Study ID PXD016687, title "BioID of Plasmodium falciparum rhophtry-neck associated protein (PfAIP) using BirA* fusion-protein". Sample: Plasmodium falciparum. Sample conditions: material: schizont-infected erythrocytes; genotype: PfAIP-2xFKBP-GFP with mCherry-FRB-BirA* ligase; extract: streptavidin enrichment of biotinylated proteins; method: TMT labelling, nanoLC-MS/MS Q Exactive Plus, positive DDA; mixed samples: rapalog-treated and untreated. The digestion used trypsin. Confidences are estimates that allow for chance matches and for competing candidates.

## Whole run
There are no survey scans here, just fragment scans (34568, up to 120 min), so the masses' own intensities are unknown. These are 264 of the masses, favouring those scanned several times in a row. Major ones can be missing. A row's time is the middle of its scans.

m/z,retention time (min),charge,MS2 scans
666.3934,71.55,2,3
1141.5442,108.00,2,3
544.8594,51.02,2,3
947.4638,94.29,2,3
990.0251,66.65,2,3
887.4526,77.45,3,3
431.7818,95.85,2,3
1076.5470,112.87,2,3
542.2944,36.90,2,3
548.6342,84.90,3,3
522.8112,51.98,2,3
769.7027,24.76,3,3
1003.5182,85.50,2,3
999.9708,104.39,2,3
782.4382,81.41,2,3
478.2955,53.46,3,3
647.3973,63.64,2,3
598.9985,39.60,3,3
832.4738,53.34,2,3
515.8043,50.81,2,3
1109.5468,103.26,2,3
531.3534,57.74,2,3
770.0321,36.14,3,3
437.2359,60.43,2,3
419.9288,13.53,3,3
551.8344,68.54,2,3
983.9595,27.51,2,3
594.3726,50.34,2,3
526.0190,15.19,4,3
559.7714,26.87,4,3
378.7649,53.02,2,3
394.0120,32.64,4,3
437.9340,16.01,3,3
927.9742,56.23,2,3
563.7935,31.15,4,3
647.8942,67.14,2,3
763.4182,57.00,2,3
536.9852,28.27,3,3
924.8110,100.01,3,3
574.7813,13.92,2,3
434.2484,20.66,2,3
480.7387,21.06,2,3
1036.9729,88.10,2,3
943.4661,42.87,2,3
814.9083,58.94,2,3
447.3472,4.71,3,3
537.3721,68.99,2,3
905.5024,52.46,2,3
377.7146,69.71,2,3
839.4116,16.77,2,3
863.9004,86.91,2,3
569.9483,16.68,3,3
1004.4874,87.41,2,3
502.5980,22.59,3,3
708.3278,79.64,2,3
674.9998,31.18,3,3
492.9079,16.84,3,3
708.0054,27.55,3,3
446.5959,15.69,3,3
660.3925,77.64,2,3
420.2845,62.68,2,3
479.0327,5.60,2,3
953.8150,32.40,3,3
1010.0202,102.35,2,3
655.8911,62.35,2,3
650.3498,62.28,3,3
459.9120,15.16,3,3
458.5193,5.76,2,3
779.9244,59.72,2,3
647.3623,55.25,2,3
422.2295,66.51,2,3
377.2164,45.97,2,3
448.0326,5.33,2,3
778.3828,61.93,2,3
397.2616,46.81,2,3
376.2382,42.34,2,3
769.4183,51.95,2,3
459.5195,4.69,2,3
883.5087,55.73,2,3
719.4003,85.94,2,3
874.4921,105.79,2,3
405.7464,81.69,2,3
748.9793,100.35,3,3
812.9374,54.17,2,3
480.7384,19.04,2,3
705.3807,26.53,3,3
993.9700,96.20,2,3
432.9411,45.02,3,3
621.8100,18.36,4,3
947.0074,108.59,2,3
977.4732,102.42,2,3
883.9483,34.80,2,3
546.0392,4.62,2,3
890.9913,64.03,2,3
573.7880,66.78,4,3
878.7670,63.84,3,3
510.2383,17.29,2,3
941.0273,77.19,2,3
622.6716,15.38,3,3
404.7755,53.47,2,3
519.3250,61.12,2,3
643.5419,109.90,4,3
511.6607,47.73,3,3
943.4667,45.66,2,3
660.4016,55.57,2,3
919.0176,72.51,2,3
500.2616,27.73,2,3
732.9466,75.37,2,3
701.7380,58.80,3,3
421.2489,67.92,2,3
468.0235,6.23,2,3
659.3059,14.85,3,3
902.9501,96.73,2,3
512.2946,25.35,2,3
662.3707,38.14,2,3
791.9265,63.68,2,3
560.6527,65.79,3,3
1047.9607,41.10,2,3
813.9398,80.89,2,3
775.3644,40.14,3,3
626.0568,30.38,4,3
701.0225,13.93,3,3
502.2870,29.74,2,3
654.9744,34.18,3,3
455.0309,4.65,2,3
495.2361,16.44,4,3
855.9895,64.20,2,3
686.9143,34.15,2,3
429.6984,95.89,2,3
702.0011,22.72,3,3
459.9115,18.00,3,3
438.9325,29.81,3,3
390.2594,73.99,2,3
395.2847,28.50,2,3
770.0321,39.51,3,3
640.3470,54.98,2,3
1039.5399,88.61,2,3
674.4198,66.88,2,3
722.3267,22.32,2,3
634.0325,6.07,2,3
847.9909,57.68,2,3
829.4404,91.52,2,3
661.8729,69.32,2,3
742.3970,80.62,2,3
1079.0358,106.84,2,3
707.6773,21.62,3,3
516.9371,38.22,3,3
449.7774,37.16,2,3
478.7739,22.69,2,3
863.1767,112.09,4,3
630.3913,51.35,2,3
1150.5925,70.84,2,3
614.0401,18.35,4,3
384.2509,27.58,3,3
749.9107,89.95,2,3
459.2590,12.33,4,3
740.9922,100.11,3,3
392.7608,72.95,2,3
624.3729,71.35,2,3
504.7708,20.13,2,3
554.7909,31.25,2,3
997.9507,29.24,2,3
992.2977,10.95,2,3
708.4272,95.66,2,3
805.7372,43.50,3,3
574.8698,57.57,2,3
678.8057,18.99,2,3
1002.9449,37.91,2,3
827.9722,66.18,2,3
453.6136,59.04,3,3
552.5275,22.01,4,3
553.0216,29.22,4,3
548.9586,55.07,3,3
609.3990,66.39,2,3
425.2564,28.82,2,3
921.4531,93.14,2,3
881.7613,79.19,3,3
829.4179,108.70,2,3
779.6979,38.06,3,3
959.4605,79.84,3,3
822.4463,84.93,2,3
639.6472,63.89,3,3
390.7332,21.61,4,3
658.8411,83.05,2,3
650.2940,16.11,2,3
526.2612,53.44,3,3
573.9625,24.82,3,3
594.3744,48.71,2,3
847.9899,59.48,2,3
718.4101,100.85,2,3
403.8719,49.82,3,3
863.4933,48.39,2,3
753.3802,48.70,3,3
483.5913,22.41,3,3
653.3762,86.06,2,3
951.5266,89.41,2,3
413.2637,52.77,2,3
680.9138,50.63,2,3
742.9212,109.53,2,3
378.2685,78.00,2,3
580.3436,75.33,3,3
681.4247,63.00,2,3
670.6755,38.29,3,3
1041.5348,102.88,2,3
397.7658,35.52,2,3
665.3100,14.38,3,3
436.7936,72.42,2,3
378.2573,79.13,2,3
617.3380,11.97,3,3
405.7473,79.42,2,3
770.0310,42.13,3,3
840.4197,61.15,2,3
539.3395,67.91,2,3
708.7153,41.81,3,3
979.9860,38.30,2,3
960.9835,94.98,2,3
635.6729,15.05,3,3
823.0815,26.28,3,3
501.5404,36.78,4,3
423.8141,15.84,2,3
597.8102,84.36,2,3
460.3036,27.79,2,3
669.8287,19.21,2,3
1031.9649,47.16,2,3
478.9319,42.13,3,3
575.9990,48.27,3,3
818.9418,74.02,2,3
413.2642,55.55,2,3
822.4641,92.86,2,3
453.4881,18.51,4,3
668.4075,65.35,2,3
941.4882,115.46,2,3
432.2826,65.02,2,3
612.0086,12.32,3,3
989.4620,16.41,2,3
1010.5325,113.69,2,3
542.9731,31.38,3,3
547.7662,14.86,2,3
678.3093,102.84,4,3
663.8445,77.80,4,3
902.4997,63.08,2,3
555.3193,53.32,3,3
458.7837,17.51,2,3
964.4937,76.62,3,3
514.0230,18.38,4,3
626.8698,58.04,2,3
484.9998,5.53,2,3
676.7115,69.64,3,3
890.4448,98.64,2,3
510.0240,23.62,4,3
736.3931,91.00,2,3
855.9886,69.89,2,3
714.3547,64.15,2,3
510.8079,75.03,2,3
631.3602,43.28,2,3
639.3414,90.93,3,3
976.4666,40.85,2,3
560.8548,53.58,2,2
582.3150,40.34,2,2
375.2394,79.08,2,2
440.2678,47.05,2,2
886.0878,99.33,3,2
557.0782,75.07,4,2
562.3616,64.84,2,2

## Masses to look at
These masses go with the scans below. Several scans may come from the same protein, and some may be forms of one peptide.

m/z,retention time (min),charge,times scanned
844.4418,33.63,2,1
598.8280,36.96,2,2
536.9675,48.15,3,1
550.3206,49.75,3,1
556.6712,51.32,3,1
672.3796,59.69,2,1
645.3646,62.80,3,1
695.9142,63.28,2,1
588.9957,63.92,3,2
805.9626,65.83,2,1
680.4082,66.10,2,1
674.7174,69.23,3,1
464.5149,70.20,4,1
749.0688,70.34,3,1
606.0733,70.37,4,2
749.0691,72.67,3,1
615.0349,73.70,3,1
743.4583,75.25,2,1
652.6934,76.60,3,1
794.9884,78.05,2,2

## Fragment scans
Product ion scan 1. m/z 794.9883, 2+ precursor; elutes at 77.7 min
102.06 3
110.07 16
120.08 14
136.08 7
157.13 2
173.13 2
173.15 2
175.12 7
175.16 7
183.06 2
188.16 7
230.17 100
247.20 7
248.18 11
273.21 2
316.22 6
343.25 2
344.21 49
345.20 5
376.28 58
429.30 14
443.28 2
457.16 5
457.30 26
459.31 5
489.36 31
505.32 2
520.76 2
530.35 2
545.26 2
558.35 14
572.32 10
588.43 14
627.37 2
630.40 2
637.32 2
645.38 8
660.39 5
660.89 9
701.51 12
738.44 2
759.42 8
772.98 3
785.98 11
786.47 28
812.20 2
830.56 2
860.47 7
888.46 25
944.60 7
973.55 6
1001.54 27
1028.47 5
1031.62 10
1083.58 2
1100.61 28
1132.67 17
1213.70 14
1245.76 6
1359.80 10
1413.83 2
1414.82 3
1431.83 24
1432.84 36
Hits: {"(tmt)-NITSNELVLK(tmt)": "99%"}
Protein: Importin alpha re-exporter, putative (PF3D7_0932800, Q8I2I8)
Ion assignments:
102.06 imm E
230.17 tag ion
316.22 a1
344.21 b1
376.28 y1
429.30 a2
457.30 b2
489.36 y2
530.35 a3
558.35 b3
588.43 y3
627.37 b4-H2O
645.38 b4
701.51 y4
759.42 b5
785.98 prec-H2O²⁺
786.47 prec-NH3²⁺
830.56 y5
860.47 a6
888.46 b6
944.60 y6
973.55 a7
1001.54 b7
1031.62 y7
1083.58 b8-NH3
1100.61 b8
1132.67 y8
1213.70 b9
1245.76 y9

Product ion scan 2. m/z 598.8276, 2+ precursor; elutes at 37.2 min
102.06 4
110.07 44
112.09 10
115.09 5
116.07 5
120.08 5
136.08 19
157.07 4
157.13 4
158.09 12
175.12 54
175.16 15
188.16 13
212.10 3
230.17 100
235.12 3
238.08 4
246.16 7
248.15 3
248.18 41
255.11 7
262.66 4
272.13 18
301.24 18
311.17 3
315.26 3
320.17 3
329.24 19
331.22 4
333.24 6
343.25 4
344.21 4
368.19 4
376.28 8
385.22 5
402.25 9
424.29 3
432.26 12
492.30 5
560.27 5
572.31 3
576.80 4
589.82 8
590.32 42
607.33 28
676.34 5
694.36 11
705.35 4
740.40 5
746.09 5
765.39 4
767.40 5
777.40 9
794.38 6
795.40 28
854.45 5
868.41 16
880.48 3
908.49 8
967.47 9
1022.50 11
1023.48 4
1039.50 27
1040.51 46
Hits: {"(tmt)-VYDSTLNR": "99%"}
Protein: Importin alpha re-exporter, putative (PF3D7_0932800, Q8I2I8)
Ion assignments:
112.09 imm R-NH3
136.08 imm Y
158.09 y1-NH3
175.12 y1
230.17 tag ion
272.13 y2-NH3
301.24 a1
329.24 b1
385.22 y3-NH3
402.25 y3
492.30 b2
572.31 y5-H2O
589.82 prec-H2O²⁺
590.32 y5
607.33 b3
694.36 b4
705.35 y6
777.40 b5-H2O
795.40 b5
868.41 y7
908.49 b6

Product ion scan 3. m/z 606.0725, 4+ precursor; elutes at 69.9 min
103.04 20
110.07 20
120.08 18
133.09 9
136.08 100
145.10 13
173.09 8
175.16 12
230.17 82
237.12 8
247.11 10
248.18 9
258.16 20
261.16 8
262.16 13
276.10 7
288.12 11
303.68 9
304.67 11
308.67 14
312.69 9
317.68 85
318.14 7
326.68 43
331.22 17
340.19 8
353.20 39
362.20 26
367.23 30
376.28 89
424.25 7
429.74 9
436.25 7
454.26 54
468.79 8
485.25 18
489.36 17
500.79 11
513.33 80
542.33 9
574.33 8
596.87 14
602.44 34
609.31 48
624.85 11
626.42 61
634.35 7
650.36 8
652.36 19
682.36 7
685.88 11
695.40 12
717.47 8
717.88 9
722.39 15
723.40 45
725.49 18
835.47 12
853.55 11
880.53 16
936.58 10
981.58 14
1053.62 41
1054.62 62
Hits: {"(tmt)-HSPTAYTADTFM(ox)QVIHK(tmt)": "99%"}
Protein: Clathrin heavy chain (PF3D7_1219100, Q8I5L6)
Ion assignments:
110.07 imm H
120.08 imm F
136.08 imm Y
145.10 internal-TA-CO
173.09 internal-TA
230.17 tag ion
276.10 internal-M(ox)Q
288.12 internal-TAD
317.68 b4-H2O²⁺
326.68 b4²⁺
353.20 b5-H2O²⁺
362.20 b5²⁺
367.23 b1
376.28 y1
436.25 b2-H2O
454.26 b2
468.79 y6-CH4SO²⁺
485.25 b7-H2O²⁺
500.79 y6²⁺
513.33 y2
542.33 y7-CH4SO²⁺
574.33 y7²⁺
624.85 y8²⁺
626.42 y3
634.35 b4-H2O
650.36 y9-CH4SO²⁺
652.36 b4
682.36 y9²⁺
685.88 y10-CH4SO²⁺
695.40 a5
717.88 y10²⁺
723.40 b5
725.49 y4
853.55 y5
936.58 y6-CH4SO

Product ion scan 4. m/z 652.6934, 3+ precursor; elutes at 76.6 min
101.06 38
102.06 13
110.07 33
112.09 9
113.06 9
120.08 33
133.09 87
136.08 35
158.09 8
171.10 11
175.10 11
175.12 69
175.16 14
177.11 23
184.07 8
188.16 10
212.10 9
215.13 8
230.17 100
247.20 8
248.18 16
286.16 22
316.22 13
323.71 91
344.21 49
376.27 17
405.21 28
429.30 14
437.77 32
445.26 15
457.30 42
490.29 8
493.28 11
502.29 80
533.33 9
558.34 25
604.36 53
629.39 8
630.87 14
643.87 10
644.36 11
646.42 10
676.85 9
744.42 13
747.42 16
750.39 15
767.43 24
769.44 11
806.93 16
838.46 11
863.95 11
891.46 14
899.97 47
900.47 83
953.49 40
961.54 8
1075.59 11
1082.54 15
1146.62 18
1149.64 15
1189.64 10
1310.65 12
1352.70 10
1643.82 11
Hits: {"(tmt)-NLFYADELDNK(tmt)R": "99%"}
Protein: Ubiquitin carboxyl-terminal hydrolase 2, putative (PF3D7_0516700, Q8I3U1)
Ion assignments:
102.06 imm E
112.09 imm R-NH3
120.08 imm F
136.08 imm Y
158.09 y1-NH3
175.12 y1
230.17 tag ion
316.22 a1
323.71 y3²⁺
344.21 b1
429.30 a2
437.77 y5²⁺
457.30 b2
493.28 y6-H2O²⁺
502.29 y6²⁺
604.36 b3
629.39 y3-NH3
646.42 y3
676.85 y9²⁺
744.42 y4-NH3
750.39 y10²⁺
767.43 b4
806.93 y11²⁺
838.46 b5
953.49 b6
1082.54 b7
1189.64 y8
1310.65 b9
1352.70 y9

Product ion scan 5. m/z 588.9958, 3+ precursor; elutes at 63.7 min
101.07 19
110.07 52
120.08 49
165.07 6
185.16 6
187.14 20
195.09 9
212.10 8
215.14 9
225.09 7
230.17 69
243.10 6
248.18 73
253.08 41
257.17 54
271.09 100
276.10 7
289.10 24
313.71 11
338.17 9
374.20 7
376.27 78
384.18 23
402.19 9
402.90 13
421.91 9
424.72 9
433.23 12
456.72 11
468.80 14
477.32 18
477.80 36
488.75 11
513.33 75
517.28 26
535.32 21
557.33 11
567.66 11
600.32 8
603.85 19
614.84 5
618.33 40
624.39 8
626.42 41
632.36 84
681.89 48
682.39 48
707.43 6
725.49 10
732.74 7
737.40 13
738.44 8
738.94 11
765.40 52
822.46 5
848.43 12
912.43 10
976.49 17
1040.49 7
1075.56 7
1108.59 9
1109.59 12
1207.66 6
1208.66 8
Against scan 3, this peptide measures about 656.30 Da lighter. Recurring here: scan 3's y1, y2, y3 and y4.
Hits: {"(tmt)-TADTFM(ox)QVIHK(tmt)": "99%"}
Protein: Clathrin heavy chain (PF3D7_1219100, Q8I5L6)
Ion assignments:
101.07 imm Q
110.07 imm H
120.08 imm F
230.17 tag ion
257.17 y2²⁺
313.71 y3²⁺
376.27 y1
513.33 y2
517.28 b3
567.66 prec-CH4SO³⁺
600.32 b4-H2O
618.33 b4
626.42 y3
725.49 y4
737.40 a5
765.40 b5
848.43 b6-CH4SO
912.43 b6
976.49 b7-CH4SO
1040.49 b7
1075.56 b8-CH4SO

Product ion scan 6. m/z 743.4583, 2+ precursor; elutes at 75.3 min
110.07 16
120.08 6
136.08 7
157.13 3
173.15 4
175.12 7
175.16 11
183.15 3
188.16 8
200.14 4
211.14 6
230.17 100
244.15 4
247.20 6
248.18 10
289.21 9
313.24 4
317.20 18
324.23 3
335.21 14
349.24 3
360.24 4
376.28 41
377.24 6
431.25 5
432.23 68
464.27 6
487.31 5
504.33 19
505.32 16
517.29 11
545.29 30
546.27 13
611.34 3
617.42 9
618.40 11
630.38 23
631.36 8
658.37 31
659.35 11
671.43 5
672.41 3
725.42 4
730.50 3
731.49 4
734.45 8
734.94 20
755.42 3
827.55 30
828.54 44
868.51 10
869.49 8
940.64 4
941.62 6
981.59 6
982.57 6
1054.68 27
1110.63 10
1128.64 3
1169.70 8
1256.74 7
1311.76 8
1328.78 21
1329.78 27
Hits: {"(tmt)-SNNLPLIQ(deam)K(tmt)": "70%", "(tmt)-SN(deam)NLPLIQK(tmt)": "25%"}
Protein: Clathrin heavy chain (PF3D7_1219100, Q8I5L6)
Ion assignments under the best match:
230.17 tag ion
289.21 a1
317.20 b1
324.23 internal-LPL
376.28 y1
431.25 b2
487.31 y2-H2O
505.32 y2
517.29 a3
545.29 b3
618.40 y3
630.38 a4
658.37 b4
731.49 y4
734.45 prec-H2O²⁺
734.94 prec-NH3²⁺
755.42 b5
828.54 y5
868.51 b6
941.62 y6
981.59 b7
1110.63 b8
1169.70 y8

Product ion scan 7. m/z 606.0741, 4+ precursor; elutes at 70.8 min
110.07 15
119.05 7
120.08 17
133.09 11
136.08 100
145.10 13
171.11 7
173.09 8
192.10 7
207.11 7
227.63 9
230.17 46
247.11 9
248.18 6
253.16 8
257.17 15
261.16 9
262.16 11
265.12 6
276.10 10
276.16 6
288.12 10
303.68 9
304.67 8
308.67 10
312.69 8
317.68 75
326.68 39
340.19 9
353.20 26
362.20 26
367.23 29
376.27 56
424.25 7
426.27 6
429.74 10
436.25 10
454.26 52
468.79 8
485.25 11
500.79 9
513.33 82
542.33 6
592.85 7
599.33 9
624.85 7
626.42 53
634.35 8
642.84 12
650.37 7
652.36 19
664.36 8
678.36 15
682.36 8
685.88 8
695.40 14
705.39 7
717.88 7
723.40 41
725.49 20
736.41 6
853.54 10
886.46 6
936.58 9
Same precursor as scan 3. Recurring here: scan 3's y2, y3, y4, y5, y6²⁺, y8²⁺, y9²⁺ and y10²⁺.
Hits: {"(tmt)-HSPTAYTADTFM(ox)QVIHK(tmt)": "99%"}
Protein: Clathrin heavy chain (PF3D7_1219100, Q8I5L6)
Ion assignments:
110.07 imm H
120.08 imm F
136.08 imm Y
145.10 internal-TA-CO
173.09 internal-TA
227.63 b2²⁺
230.17 tag ion
247.11 internal-YT-H2O
257.17 y2²⁺
265.12 internal-YT
276.10 internal-M(ox)Q
276.16 b3²⁺
288.12 internal-TAD
317.68 b4-H2O²⁺
326.68 b4²⁺
353.20 b5-H2O²⁺
362.20 b5²⁺
367.23 b1
376.27 y1
426.27 a2
436.25 b2-H2O
454.26 b2
468.79 y6-CH4SO²⁺
485.25 b7-H2O²⁺
500.79 y6²⁺
513.33 y2
592.85 y8-CH4SO²⁺
624.85 y8²⁺
626.42 y3
634.35 b4-H2O
650.37 y9-CH4SO²⁺
652.36 b4
682.36 y9²⁺
685.88 y10-CH4SO²⁺
695.40 a5
705.39 b5-H2O
717.88 y10²⁺
723.40 b5
725.49 y4
853.54 y5
886.46 b6
936.58 y6-CH4SO

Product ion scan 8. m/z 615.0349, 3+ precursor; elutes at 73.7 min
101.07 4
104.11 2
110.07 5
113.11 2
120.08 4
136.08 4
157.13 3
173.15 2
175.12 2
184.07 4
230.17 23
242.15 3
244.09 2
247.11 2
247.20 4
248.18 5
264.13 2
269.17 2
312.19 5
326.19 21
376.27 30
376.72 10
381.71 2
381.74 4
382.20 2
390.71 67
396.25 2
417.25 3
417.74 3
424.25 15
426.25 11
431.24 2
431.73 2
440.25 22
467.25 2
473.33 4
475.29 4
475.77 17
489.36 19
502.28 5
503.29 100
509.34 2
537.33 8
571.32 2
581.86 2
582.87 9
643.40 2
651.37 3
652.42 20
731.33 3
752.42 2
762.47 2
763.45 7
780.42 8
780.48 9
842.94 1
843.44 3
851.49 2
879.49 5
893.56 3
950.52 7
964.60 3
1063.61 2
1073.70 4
Hits: {"(tmt)-GHINEVAIQYIK(tmt)": "99%"}
Protein: Clathrin heavy chain (PF3D7_1219100, Q8I5L6)
Ion assignments:
101.07 imm Q
110.07 imm H
136.08 imm Y
230.17 tag ion
242.15 internal-IQ
244.09 internal-NE
269.17 b3²⁺
326.19 b4²⁺
376.27 y1
381.71 b5-H2O²⁺
382.20 b5-NH3²⁺
390.71 b5²⁺
396.25 a2
424.25 b2
431.24 b6-H2O²⁺
431.73 b6-NH3²⁺
440.25 b6²⁺
467.25 b7-NH3²⁺
475.77 b7²⁺
489.36 y2
509.34 a3
537.33 b3
651.37 b4
652.42 y3
752.42 a5
762.47 y4-H2O
763.45 y4-NH3
780.42 b5
780.48 y4
851.49 a6
879.49 b6
893.56 y5
950.52 b7
964.60 y6
1063.61 b8

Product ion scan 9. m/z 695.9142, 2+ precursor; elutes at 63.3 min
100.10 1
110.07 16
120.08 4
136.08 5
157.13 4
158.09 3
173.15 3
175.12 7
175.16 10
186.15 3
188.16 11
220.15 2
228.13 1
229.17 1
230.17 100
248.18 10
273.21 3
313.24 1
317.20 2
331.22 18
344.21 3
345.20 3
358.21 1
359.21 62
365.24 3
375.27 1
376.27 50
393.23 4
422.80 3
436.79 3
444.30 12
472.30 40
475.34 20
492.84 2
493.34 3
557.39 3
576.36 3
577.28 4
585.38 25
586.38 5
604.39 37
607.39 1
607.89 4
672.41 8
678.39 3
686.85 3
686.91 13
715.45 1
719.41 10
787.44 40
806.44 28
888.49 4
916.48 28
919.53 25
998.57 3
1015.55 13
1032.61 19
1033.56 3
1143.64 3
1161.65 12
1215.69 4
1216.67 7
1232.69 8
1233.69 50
Hits: {"(tmt)-EILSDEVK(tmt)": "99%"}
Protein: Pyridoxal 5'-phosphate synthase subunit PDX2 (PDX2, Q8IIK4)
Ion assignments:
230.17 tag ion
331.22 a1
359.21 b1
376.27 y1
444.30 a2
472.30 b2
475.34 y2
557.39 a3
585.38 b3
586.38 y3-H2O
604.39 y3
672.41 b4
686.91 prec-H2O²⁺
719.41 y4
787.44 b5
806.44 y5
888.49 a6
916.48 b6
919.53 y6
1015.55 b7
1032.61 y7

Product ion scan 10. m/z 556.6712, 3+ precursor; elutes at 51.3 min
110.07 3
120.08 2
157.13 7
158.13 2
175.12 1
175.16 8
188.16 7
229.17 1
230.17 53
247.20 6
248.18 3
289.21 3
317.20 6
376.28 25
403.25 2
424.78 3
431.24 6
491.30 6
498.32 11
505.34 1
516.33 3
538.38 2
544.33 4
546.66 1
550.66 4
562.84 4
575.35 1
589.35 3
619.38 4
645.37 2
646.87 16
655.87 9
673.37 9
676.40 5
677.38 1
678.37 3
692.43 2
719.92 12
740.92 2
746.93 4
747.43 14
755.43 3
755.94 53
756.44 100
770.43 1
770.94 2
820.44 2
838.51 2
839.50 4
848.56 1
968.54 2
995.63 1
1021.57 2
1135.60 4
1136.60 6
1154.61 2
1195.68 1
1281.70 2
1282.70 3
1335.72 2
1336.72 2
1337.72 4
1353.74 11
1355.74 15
Hits: {"(tmt)-SNLEFK(tmt)DK(tmt)": "99%"}
Protein: Clathrin heavy chain (PF3D7_1219100, Q8I5L6)
Ion assignments:
120.08 imm F
230.17 tag ion
289.21 a1
317.20 b1
376.28 y1
403.25 a2
424.78 y3²⁺
431.24 b2
491.30 y2
498.32 y4²⁺
516.33 a3
544.33 b3
550.66 prec-H2O³⁺
562.84 y5²⁺
589.35 b6²⁺
619.38 y6²⁺
645.37 a4
646.87 b7²⁺
673.37 b4
676.40 y7²⁺
820.44 b5
848.56 y3
995.63 y4

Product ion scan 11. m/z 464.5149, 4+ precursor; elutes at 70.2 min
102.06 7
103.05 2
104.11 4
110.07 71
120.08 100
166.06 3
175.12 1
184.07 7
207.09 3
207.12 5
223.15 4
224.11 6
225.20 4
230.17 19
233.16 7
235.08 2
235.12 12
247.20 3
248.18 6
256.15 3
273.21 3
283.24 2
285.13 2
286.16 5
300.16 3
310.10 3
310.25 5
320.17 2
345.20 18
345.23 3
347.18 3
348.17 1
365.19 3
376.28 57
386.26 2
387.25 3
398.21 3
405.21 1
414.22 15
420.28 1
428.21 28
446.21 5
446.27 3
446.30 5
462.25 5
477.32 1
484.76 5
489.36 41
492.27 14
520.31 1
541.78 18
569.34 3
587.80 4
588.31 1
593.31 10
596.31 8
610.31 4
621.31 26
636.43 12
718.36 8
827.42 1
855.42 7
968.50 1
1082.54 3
Hits: {"(tmt)-DFEPHINHFIK(tmt)": "99%"}
Protein: Pyridoxal 5'-phosphate synthase subunit PDX2 (PDX2, Q8IIK4)
Ion assignments:
102.06 imm E
110.07 imm H
120.08 imm F
207.12 internal-PH-CO
230.17 tag ion
235.12 internal-PH
285.13 internal-HF
345.20 b1
365.19 internal-HIN
376.28 y1
387.25 y4²⁺
428.21 b5²⁺
462.25 internal-PHIN
484.76 b6²⁺
489.36 y2
492.27 b2
541.78 b7²⁺
569.34 y7²⁺
593.31 a3
610.31 b8²⁺
621.31 b3
636.43 y3
718.36 b4
827.42 a5
855.42 b5
968.50 b6
1082.54 b7

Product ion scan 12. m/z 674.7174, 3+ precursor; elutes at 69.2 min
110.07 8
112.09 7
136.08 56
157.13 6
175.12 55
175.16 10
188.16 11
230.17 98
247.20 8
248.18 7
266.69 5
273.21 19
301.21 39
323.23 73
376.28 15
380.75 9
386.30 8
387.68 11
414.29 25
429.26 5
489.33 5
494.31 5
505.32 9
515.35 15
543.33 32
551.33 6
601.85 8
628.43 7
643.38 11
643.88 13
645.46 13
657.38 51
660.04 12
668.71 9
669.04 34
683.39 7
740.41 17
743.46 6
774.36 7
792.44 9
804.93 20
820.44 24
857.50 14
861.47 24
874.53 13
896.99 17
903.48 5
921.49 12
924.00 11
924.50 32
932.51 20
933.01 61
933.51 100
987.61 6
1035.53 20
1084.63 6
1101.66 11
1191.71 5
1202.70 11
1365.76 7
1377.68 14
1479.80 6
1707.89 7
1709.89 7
Hits: {"(tmt)-ALENYTNINDIK(tmt)R": "99%"}
Protein: Clathrin heavy chain (PF3D7_1219100, Q8I5L6)
Ion assignments:
112.09 imm R-NH3
136.08 imm Y
175.12 y1
230.17 tag ion
266.69 y2²⁺
273.21 a1
301.21 b1
323.23 y3²⁺
380.75 y4²⁺
386.30 a2
414.29 b2
429.26 y5-NH3²⁺
494.31 y6²⁺
543.33 b3
551.33 y7²⁺
601.85 y8²⁺
628.43 y3-NH3
645.46 y3
657.38 b4
668.71 prec-H2O³⁺
669.04 prec-NH3³⁺
683.39 y9²⁺
740.41 y10²⁺
743.46 y4-NH3
792.44 a5
804.93 y11²⁺
820.44 b5
857.50 y5-NH3
861.47 y12²⁺
874.53 y5
903.48 b6-H2O
921.49 b6
987.61 y6
1035.53 b7
1084.63 y7-NH3
1101.66 y7
1202.70 y8
1365.76 y9
1377.68 b10
1479.80 y10

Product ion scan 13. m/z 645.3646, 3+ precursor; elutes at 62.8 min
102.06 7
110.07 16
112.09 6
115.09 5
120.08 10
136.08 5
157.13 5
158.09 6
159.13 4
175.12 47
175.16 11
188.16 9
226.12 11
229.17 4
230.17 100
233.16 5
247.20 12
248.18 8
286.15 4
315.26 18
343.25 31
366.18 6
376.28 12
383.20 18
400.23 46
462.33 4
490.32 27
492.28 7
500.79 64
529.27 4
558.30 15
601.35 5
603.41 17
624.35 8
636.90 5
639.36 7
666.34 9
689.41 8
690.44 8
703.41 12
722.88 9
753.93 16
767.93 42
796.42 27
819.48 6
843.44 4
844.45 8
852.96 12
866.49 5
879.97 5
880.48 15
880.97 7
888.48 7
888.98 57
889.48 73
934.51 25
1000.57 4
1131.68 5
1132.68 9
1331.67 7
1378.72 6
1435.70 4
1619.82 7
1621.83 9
Hits: {"(tmt)-LFISEDNK(tmt)EPQR": "99%"}
Protein: Uncharacterized protein PF00_0003 (PF00_0003, Q8IAJ8)
Ion assignments:
102.06 imm E
112.09 imm R-NH3
120.08 imm F
158.09 y1-NH3
175.12 y1
226.12 internal-PQ
230.17 tag ion
286.15 y2-NH3
315.26 a1
343.25 b1
383.20 y3-NH3
400.23 y3
462.33 a2
490.32 b2
492.28 y6-NH3²⁺
500.79 y6²⁺
529.27 y4
558.30 y7²⁺
601.35 internal-NK(tmt)E
603.41 b3
639.36 prec-H2O³⁺
666.34 y9²⁺
690.44 b4
703.41 b8²⁺
722.88 y10²⁺
767.93 b9²⁺
796.42 y11²⁺
819.48 b5
880.48 b11²⁺
934.51 b6
1000.57 y6
1331.67 y9

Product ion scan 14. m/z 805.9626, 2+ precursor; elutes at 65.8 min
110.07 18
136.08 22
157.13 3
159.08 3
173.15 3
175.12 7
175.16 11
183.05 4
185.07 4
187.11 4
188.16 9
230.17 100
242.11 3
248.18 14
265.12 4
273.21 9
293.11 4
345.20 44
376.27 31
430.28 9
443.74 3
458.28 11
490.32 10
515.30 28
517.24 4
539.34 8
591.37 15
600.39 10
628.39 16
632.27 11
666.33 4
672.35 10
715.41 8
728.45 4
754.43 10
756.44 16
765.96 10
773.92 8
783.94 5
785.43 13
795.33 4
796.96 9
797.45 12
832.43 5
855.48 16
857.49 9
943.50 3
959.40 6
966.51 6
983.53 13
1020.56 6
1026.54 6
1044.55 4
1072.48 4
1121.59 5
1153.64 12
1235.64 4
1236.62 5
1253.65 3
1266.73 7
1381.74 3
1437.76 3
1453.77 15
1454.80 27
Hits: {"(tmt)-DLGIQTYTNK(tmt)": "99%"}
Protein: Uncharacterized protein (PF3D7_0416900, C0H4A9)
Ion assignments:
136.08 imm Y
230.17 tag ion
265.12 internal-TY
345.20 b1
376.27 y1
430.28 a2
458.28 b2
490.32 y2
515.30 b3
591.37 y3
600.39 a4
628.39 b4
728.45 a5
754.43 y4
756.44 b5
796.96 prec-H2O²⁺
797.45 prec-NH3²⁺
855.48 y5
857.49 b6
966.51 y6-NH3
983.53 y6
1020.56 b7
1121.59 b8
1153.64 y8
1235.64 b9
1266.73 y9

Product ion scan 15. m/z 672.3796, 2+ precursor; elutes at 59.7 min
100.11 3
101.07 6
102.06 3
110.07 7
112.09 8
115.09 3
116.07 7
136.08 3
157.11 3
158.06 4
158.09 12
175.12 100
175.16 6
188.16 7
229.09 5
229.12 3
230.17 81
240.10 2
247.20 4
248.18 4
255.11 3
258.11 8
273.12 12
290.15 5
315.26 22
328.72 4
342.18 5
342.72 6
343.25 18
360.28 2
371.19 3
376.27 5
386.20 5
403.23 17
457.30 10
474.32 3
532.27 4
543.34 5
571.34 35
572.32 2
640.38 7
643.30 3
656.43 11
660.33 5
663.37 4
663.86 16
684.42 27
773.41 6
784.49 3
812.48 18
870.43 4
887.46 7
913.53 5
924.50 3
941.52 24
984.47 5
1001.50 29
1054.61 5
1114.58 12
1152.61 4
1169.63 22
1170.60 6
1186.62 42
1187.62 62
Hits: {"(tmt)-INNIQELDR": "99%"}
Protein: Clathrin heavy chain (PF3D7_1219100, Q8I5L6)
Ion assignments:
101.07 imm Q
102.06 imm E
112.09 imm R-NH3
157.11 y1-H2O
158.09 y1-NH3
175.12 y1
229.09 internal-NN
229.12 internal-LD
230.17 tag ion
240.10 internal-QE-H2O
258.11 internal-QE
273.12 y2-NH3
290.15 y2
315.26 a1
342.18 internal-NNI
343.25 b1
371.19 internal-IQE
386.20 y3-NH3
403.23 y3
457.30 b2
532.27 y4
543.34 a3
571.34 b3
643.30 y5-NH3
656.43 a4
660.33 y5
663.37 prec-H2O²⁺
663.86 prec-NH3²⁺
684.42 b4
773.41 y6
784.49 a5
812.48 b5
870.43 y7-NH3
887.46 y7
913.53 a6
924.50 b6-NH3
941.52 b6
984.47 y8-NH3
1001.50 y8
1054.61 b7
1152.61 b8-NH3
1169.63 b8

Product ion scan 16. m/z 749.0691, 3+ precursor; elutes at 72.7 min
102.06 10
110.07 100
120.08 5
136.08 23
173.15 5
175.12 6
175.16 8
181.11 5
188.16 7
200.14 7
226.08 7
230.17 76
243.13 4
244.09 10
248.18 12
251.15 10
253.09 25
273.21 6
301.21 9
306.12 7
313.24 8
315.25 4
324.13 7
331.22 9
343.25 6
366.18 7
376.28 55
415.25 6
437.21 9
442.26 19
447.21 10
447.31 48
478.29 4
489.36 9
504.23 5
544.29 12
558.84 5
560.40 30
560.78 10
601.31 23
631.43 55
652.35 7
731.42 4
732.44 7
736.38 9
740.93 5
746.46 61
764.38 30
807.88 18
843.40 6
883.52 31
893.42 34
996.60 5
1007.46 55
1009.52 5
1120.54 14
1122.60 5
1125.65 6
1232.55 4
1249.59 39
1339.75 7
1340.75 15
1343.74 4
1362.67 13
Hits: {"(tmt)-ANEGYENIELHN(deam)ALAK(tmt)": "99%"}
Protein: Clathrin heavy chain (PF3D7_1219100, Q8I5L6)
Ion assignments:
102.06 imm E
110.07 imm H
136.08 imm Y
226.08 internal-NE-H2O
230.17 tag ion
243.13 internal-IE
244.09 internal-NE
251.15 internal-LH
253.09 internal-HN(deam)
273.21 a1
301.21 b1
324.13 internal-HN(deam)A
366.18 internal-LHN(deam)
376.28 y1
415.25 b2
437.21 internal-LHN(deam)A
442.26 y6²⁺
447.31 y2
544.29 b3
560.40 y3
601.31 b4
631.43 y4
736.38 a5
746.46 y5
764.38 b5
807.88 b12²⁺
843.40 b13²⁺
883.52 y6
893.42 b6
996.60 y7
1007.46 b7
1120.54 b8
1125.65 y8
1232.55 b9-NH3
1249.59 b9
1362.67 b10

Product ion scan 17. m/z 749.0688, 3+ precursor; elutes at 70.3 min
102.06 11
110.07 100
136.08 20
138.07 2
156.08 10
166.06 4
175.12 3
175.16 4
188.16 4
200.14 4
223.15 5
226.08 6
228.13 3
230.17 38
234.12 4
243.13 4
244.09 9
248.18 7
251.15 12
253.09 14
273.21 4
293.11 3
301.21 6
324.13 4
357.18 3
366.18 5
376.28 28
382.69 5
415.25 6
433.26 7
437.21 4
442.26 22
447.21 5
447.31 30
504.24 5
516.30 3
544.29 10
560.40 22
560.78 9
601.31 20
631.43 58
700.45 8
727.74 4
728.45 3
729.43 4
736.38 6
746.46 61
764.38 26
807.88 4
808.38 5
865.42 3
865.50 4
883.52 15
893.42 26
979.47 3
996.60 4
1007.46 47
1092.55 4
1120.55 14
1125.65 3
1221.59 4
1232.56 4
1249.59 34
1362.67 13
The same precursor as scan 16, but 2 min earlier. The peaks in common include that scan's y2, y3, y4, y5, y6, y6²⁺, y7 and y8.
Hits: {"(tmt)-ANEGYENIELHN(deam)ALAK(tmt)": "99%"}
Protein: Clathrin heavy chain (PF3D7_1219100, Q8I5L6)
Ion assignments:
102.06 imm E
110.07 imm H
136.08 imm Y
200.14 internal-NI-CO
223.15 internal-LH-CO
226.08 internal-NE-H2O
228.13 internal-NI
230.17 tag ion
243.13 internal-IE
244.09 internal-NE
251.15 internal-LH
253.09 internal-HN(deam)
273.21 a1
293.11 internal-YE
301.21 b1
324.13 internal-HN(deam)A
357.18 internal-ENI
366.18 internal-LHN(deam)
376.28 y1
415.25 b2
437.21 internal-LHN(deam)A
442.26 y6²⁺
447.31 y2
516.30 a3
544.29 b3
560.40 y3
601.31 b4
631.43 y4
729.43 y5-NH3
736.38 a5
746.46 y5
764.38 b5
807.88 b12²⁺
808.38 b12²⁺ M+1
865.42 a6
883.52 y6
893.42 b6
979.47 a7
996.60 y7
1007.46 b7
1092.55 a8
1120.55 b8
1125.65 y8
1221.59 a9
1232.56 b9-NH3
1249.59 b9
1362.67 b10

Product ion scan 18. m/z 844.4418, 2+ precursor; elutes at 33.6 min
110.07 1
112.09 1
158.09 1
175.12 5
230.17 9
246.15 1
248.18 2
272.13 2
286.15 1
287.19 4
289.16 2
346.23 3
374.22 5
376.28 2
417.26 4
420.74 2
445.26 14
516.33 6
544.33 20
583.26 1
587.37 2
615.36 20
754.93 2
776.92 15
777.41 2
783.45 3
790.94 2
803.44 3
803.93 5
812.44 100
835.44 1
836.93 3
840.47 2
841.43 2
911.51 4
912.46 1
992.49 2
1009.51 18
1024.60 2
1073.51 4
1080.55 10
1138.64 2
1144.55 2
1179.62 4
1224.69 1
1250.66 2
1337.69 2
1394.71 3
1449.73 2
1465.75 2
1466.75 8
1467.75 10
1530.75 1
Hits: {"(tmt)-GSAVAPAGALNNM(ox)NR": "99%"}
Protein: Importin alpha re-exporter, putative (PF3D7_0932800, Q8I2I8)
Ion assignments:
112.09 imm R-NH3
158.09 y1-NH3
175.12 y1
230.17 tag ion
272.13 y2-NH3
287.19 b1
289.16 y2
346.23 a2
374.22 b2
417.26 a3
445.26 b3
516.33 a4
544.33 b4
587.37 a5
615.36 b5
783.45 b7
812.44 prec-CH4SO²⁺
835.44 prec-H2O²⁺
840.47 b8
841.43 y8-CH4SO
911.51 b9
912.46 y9-CH4SO
1009.51 y10-CH4SO
1024.60 b10
1073.51 y10
1080.55 y11-CH4SO
1138.64 b11
1144.55 y11
1179.62 y12-CH4SO
1250.66 y13-CH4SO
1337.69 y14-CH4SO

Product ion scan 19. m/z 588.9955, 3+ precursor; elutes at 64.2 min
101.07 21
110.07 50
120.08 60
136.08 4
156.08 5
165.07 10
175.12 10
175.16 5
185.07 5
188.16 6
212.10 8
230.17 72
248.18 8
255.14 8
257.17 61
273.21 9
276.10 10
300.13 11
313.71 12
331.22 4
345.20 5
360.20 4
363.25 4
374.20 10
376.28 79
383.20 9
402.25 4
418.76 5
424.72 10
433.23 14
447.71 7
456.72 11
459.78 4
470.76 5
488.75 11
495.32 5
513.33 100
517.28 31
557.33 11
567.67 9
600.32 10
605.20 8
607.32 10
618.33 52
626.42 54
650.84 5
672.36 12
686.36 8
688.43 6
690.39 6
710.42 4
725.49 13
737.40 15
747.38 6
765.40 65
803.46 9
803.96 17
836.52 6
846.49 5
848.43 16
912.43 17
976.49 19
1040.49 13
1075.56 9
The same precursor as scan 5. Shared peaks include scan 5's b6, b7, y1, y2, y2²⁺, y3, y3²⁺ and y4.
Hits: {"(tmt)-TADTFM(ox)QVIHK(tmt)": "99%"}
Protein: Clathrin heavy chain (PF3D7_1219100, Q8I5L6)
Ion assignments:
101.07 imm Q
110.07 imm H
120.08 imm F
230.17 tag ion
257.17 y2²⁺
276.10 internal-M(ox)Q
313.71 y3²⁺
331.22 b1
363.25 y4²⁺
376.28 y1
402.25 b2
418.76 y5-NH3²⁺
495.32 y2-H2O
513.33 y2
517.28 b3
600.32 b4-H2O
618.33 b4
626.42 y3
725.49 y4
737.40 a5
747.38 b5-H2O
765.40 b5
836.52 y5-NH3
848.43 b6-CH4SO
912.43 b6
976.49 b7-CH4SO
1040.49 b7
1075.56 b8-CH4SO

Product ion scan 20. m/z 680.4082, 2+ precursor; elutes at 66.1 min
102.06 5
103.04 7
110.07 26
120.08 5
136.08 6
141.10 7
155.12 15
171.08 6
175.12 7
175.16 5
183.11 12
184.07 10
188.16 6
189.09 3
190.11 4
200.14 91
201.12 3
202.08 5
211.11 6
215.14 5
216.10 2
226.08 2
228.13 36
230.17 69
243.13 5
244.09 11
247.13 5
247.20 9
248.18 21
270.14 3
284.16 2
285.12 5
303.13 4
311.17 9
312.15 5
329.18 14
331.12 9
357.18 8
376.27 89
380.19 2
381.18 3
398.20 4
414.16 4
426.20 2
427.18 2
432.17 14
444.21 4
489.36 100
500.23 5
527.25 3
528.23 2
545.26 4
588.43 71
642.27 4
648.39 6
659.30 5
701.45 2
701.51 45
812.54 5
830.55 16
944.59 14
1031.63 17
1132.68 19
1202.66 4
Relative to scan 1, the neutral mass is about 229.16 Da lighter. The peaks in common include scan 1's y1, y2, y3, y4, y5, y6, y7 and y8. Moved by the same mass: scan 1's b2 to 228.13, b3 to 329.18, b6 to 659.30.
Hits: {"NITSNELVLK(tmt)": "99%"}
Protein: Importin alpha re-exporter, putative (PF3D7_0932800, Q8I2I8)
Ion assignments:
102.06 imm E
171.08 internal-TS-H2O
184.07 internal-SN-H2O
189.09 internal-TS
200.14 a2
202.08 internal-SN
211.11 b2-NH3
215.14 internal-IT
216.10 internal-NE-CO
226.08 internal-NE-H2O
228.13 b2
230.17 tag ion
243.13 internal-EL
244.09 internal-NE
285.12 internal-TSN-H2O
303.13 internal-TSN
311.17 b3-H2O
312.15 b3-NH3
329.18 b3
331.12 internal-SNE
357.18 internal-NEL
376.27 y1
398.20 b4-H2O
432.17 internal-TSNE
444.21 internal-SNEL
489.36 y2
588.43 y3
642.27 b6-NH3
659.30 b6
701.51 y4
812.54 y5-H2O
830.55 y5
944.59 y6
1031.63 y7
1132.68 y8

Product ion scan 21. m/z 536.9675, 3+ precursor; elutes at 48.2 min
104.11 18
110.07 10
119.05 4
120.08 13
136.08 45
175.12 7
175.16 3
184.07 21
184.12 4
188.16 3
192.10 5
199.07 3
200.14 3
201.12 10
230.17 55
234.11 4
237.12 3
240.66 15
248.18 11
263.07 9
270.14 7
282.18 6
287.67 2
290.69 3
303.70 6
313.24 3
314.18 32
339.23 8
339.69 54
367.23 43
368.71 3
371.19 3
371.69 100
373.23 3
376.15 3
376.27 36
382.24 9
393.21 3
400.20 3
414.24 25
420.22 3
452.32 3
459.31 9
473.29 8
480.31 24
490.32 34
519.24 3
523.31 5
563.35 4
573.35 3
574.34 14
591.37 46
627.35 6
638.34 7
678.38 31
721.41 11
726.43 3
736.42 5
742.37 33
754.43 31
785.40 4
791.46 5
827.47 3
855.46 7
Hits: {"(tmt)-HLM(ox)DIYTNK(tmt)": "99%"}
Protein: Clathrin heavy chain (PF3D7_1219100, Q8I5L6)
Ion assignments:
110.07 imm H
136.08 imm Y
184.12 b1²⁺
230.17 tag ion
240.66 b2²⁺
263.07 internal-M(ox)D
287.67 y3-NH3²⁺
314.18 b3²⁺
339.23 a1
367.23 b1
368.71 y4-H2O²⁺
371.69 b4²⁺
376.15 internal-LM(ox)D
376.27 y1
452.32 a2
473.29 y2-NH3
480.31 b2
490.32 y2
563.35 b3-CH4SO
573.35 y3-H2O
574.34 y3-NH3
591.37 y3
627.35 b3
678.38 b4-CH4SO
736.42 y4-H2O
742.37 b4
754.43 y4
791.46 b5-CH4SO
827.47 a5
855.46 b5

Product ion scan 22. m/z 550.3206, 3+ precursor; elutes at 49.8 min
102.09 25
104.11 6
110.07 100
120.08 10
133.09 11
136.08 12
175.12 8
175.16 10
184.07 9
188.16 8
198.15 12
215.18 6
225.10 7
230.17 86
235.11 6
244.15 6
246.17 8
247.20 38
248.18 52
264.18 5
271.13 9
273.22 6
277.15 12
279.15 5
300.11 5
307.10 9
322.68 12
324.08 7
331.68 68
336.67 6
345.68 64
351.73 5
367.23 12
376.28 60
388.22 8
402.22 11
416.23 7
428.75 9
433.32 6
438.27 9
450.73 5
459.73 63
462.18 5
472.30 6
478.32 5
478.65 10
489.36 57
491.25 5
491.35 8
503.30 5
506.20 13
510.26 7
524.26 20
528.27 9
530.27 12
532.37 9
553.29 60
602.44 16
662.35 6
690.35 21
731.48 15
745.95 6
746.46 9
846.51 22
Hits: {"(tmt)-HADHLDEIIK(tmt)": "99%"}
Protein: Clathrin heavy chain (PF3D7_1219100, Q8I5L6)
Ion assignments:
110.07 imm H
230.17 tag ion
277.15 b3²⁺
336.67 b4-H2O²⁺
345.68 b4²⁺
367.23 b1
376.28 y1
402.22 b5²⁺
438.27 b2
450.73 b6-H2O²⁺
459.73 b6²⁺
489.36 y2
524.26 b7²⁺
553.29 b3
602.44 y3
662.35 a4
690.35 b4
731.48 y4
846.51 y5

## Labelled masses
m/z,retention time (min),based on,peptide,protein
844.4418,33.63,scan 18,(tmt)-GSAVAPAGALNNM(ox)NR,"Importin alpha re-exporter, putative (Q8I2I8)"
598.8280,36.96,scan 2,(tmt)-VYDSTLNR,"Importin alpha re-exporter, putative (Q8I2I8)"
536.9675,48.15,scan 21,(tmt)-HLM(ox)DIYTNK(tmt),Clathrin heavy chain (Q8I5L6)
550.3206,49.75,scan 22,(tmt)-HADHLDEIIK(tmt),Clathrin heavy chain (Q8I5L6)
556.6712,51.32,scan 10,(tmt)-SNLEFK(tmt)DK(tmt),Clathrin heavy chain (Q8I5L6)
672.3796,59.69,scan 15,(tmt)-INNIQELDR,Clathrin heavy chain (Q8I5L6)
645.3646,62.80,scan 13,(tmt)-LFISEDNK(tmt)EPQR,Uncharacterized protein PF00_0003 (Q8IAJ8)
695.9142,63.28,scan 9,(tmt)-EILSDEVK(tmt),PDX2
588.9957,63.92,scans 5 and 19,(tmt)-TADTFM(ox)QVIHK(tmt),Clathrin heavy chain (Q8I5L6)
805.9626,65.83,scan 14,(tmt)-DLGIQTYTNK(tmt),Uncharacterized protein (C0H4A9)
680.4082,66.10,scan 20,NITSNELVLK(tmt),"Importin alpha re-exporter, putative (Q8I2I8)"
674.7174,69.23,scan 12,(tmt)-ALENYTNINDIK(tmt)R,Clathrin heavy chain (Q8I5L6)
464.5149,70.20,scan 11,(tmt)-DFEPHINHFIK(tmt),PDX2
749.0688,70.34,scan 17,(tmt)-ANEGYENIELHN(deam)ALAK(tmt),Clathrin heavy chain (Q8I5L6)
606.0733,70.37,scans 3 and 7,(tmt)-HSPTAYTADTFM(ox)QVIHK(tmt),Clathrin heavy chain (Q8I5L6)
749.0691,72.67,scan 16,(tmt)-ANEGYENIELHN(deam)ALAK(tmt),Clathrin heavy chain (Q8I5L6)
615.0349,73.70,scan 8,(tmt)-GHINEVAIQYIK(tmt),Clathrin heavy chain (Q8I5L6)
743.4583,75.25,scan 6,(tmt)-SNNLPLIQ(deam)K(tmt) (site uncertain),Clathrin heavy chain (Q8I5L6)
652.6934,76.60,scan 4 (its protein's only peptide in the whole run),(tmt)-NLFYADELDNK(tmt)R,"Ubiquitin carboxyl-terminal hydrolase 2, putative (Q8I3U1) (rests on one peptide)"
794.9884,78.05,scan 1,(tmt)-NITSNELVLK(tmt),"Importin alpha re-exporter, putative (Q8I2I8)"

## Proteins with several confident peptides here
- Scans 1, 2, 18 and 20: 3 peptides of Importin alpha re-exporter, putative (PF3D7_0932800, Q8I2I8). These scans cover residues 64-71, 501-515 and 1259-1268 of its 1342 residues.
- Scans 3, 5, 6, 7, 8, 10, 12, 15, 16, 17, 19, 21 and 22: 10 peptides of Clathrin heavy chain (PF3D7_1219100, Q8I5L6). These scans cover residues 267-275, 379-386, 642-653, 744-756, 942-950, 1071-1086, 1600-1609, 1702-1718 and 1763-1771 of its 1997 residues.
- Scans 9 and 11: 2 peptides of Pyridoxal 5'-phosphate synthase subunit PDX2 (PDX2, Q8IIK4). These scans cover residues 14-24 and 160-167 of its 219 residues.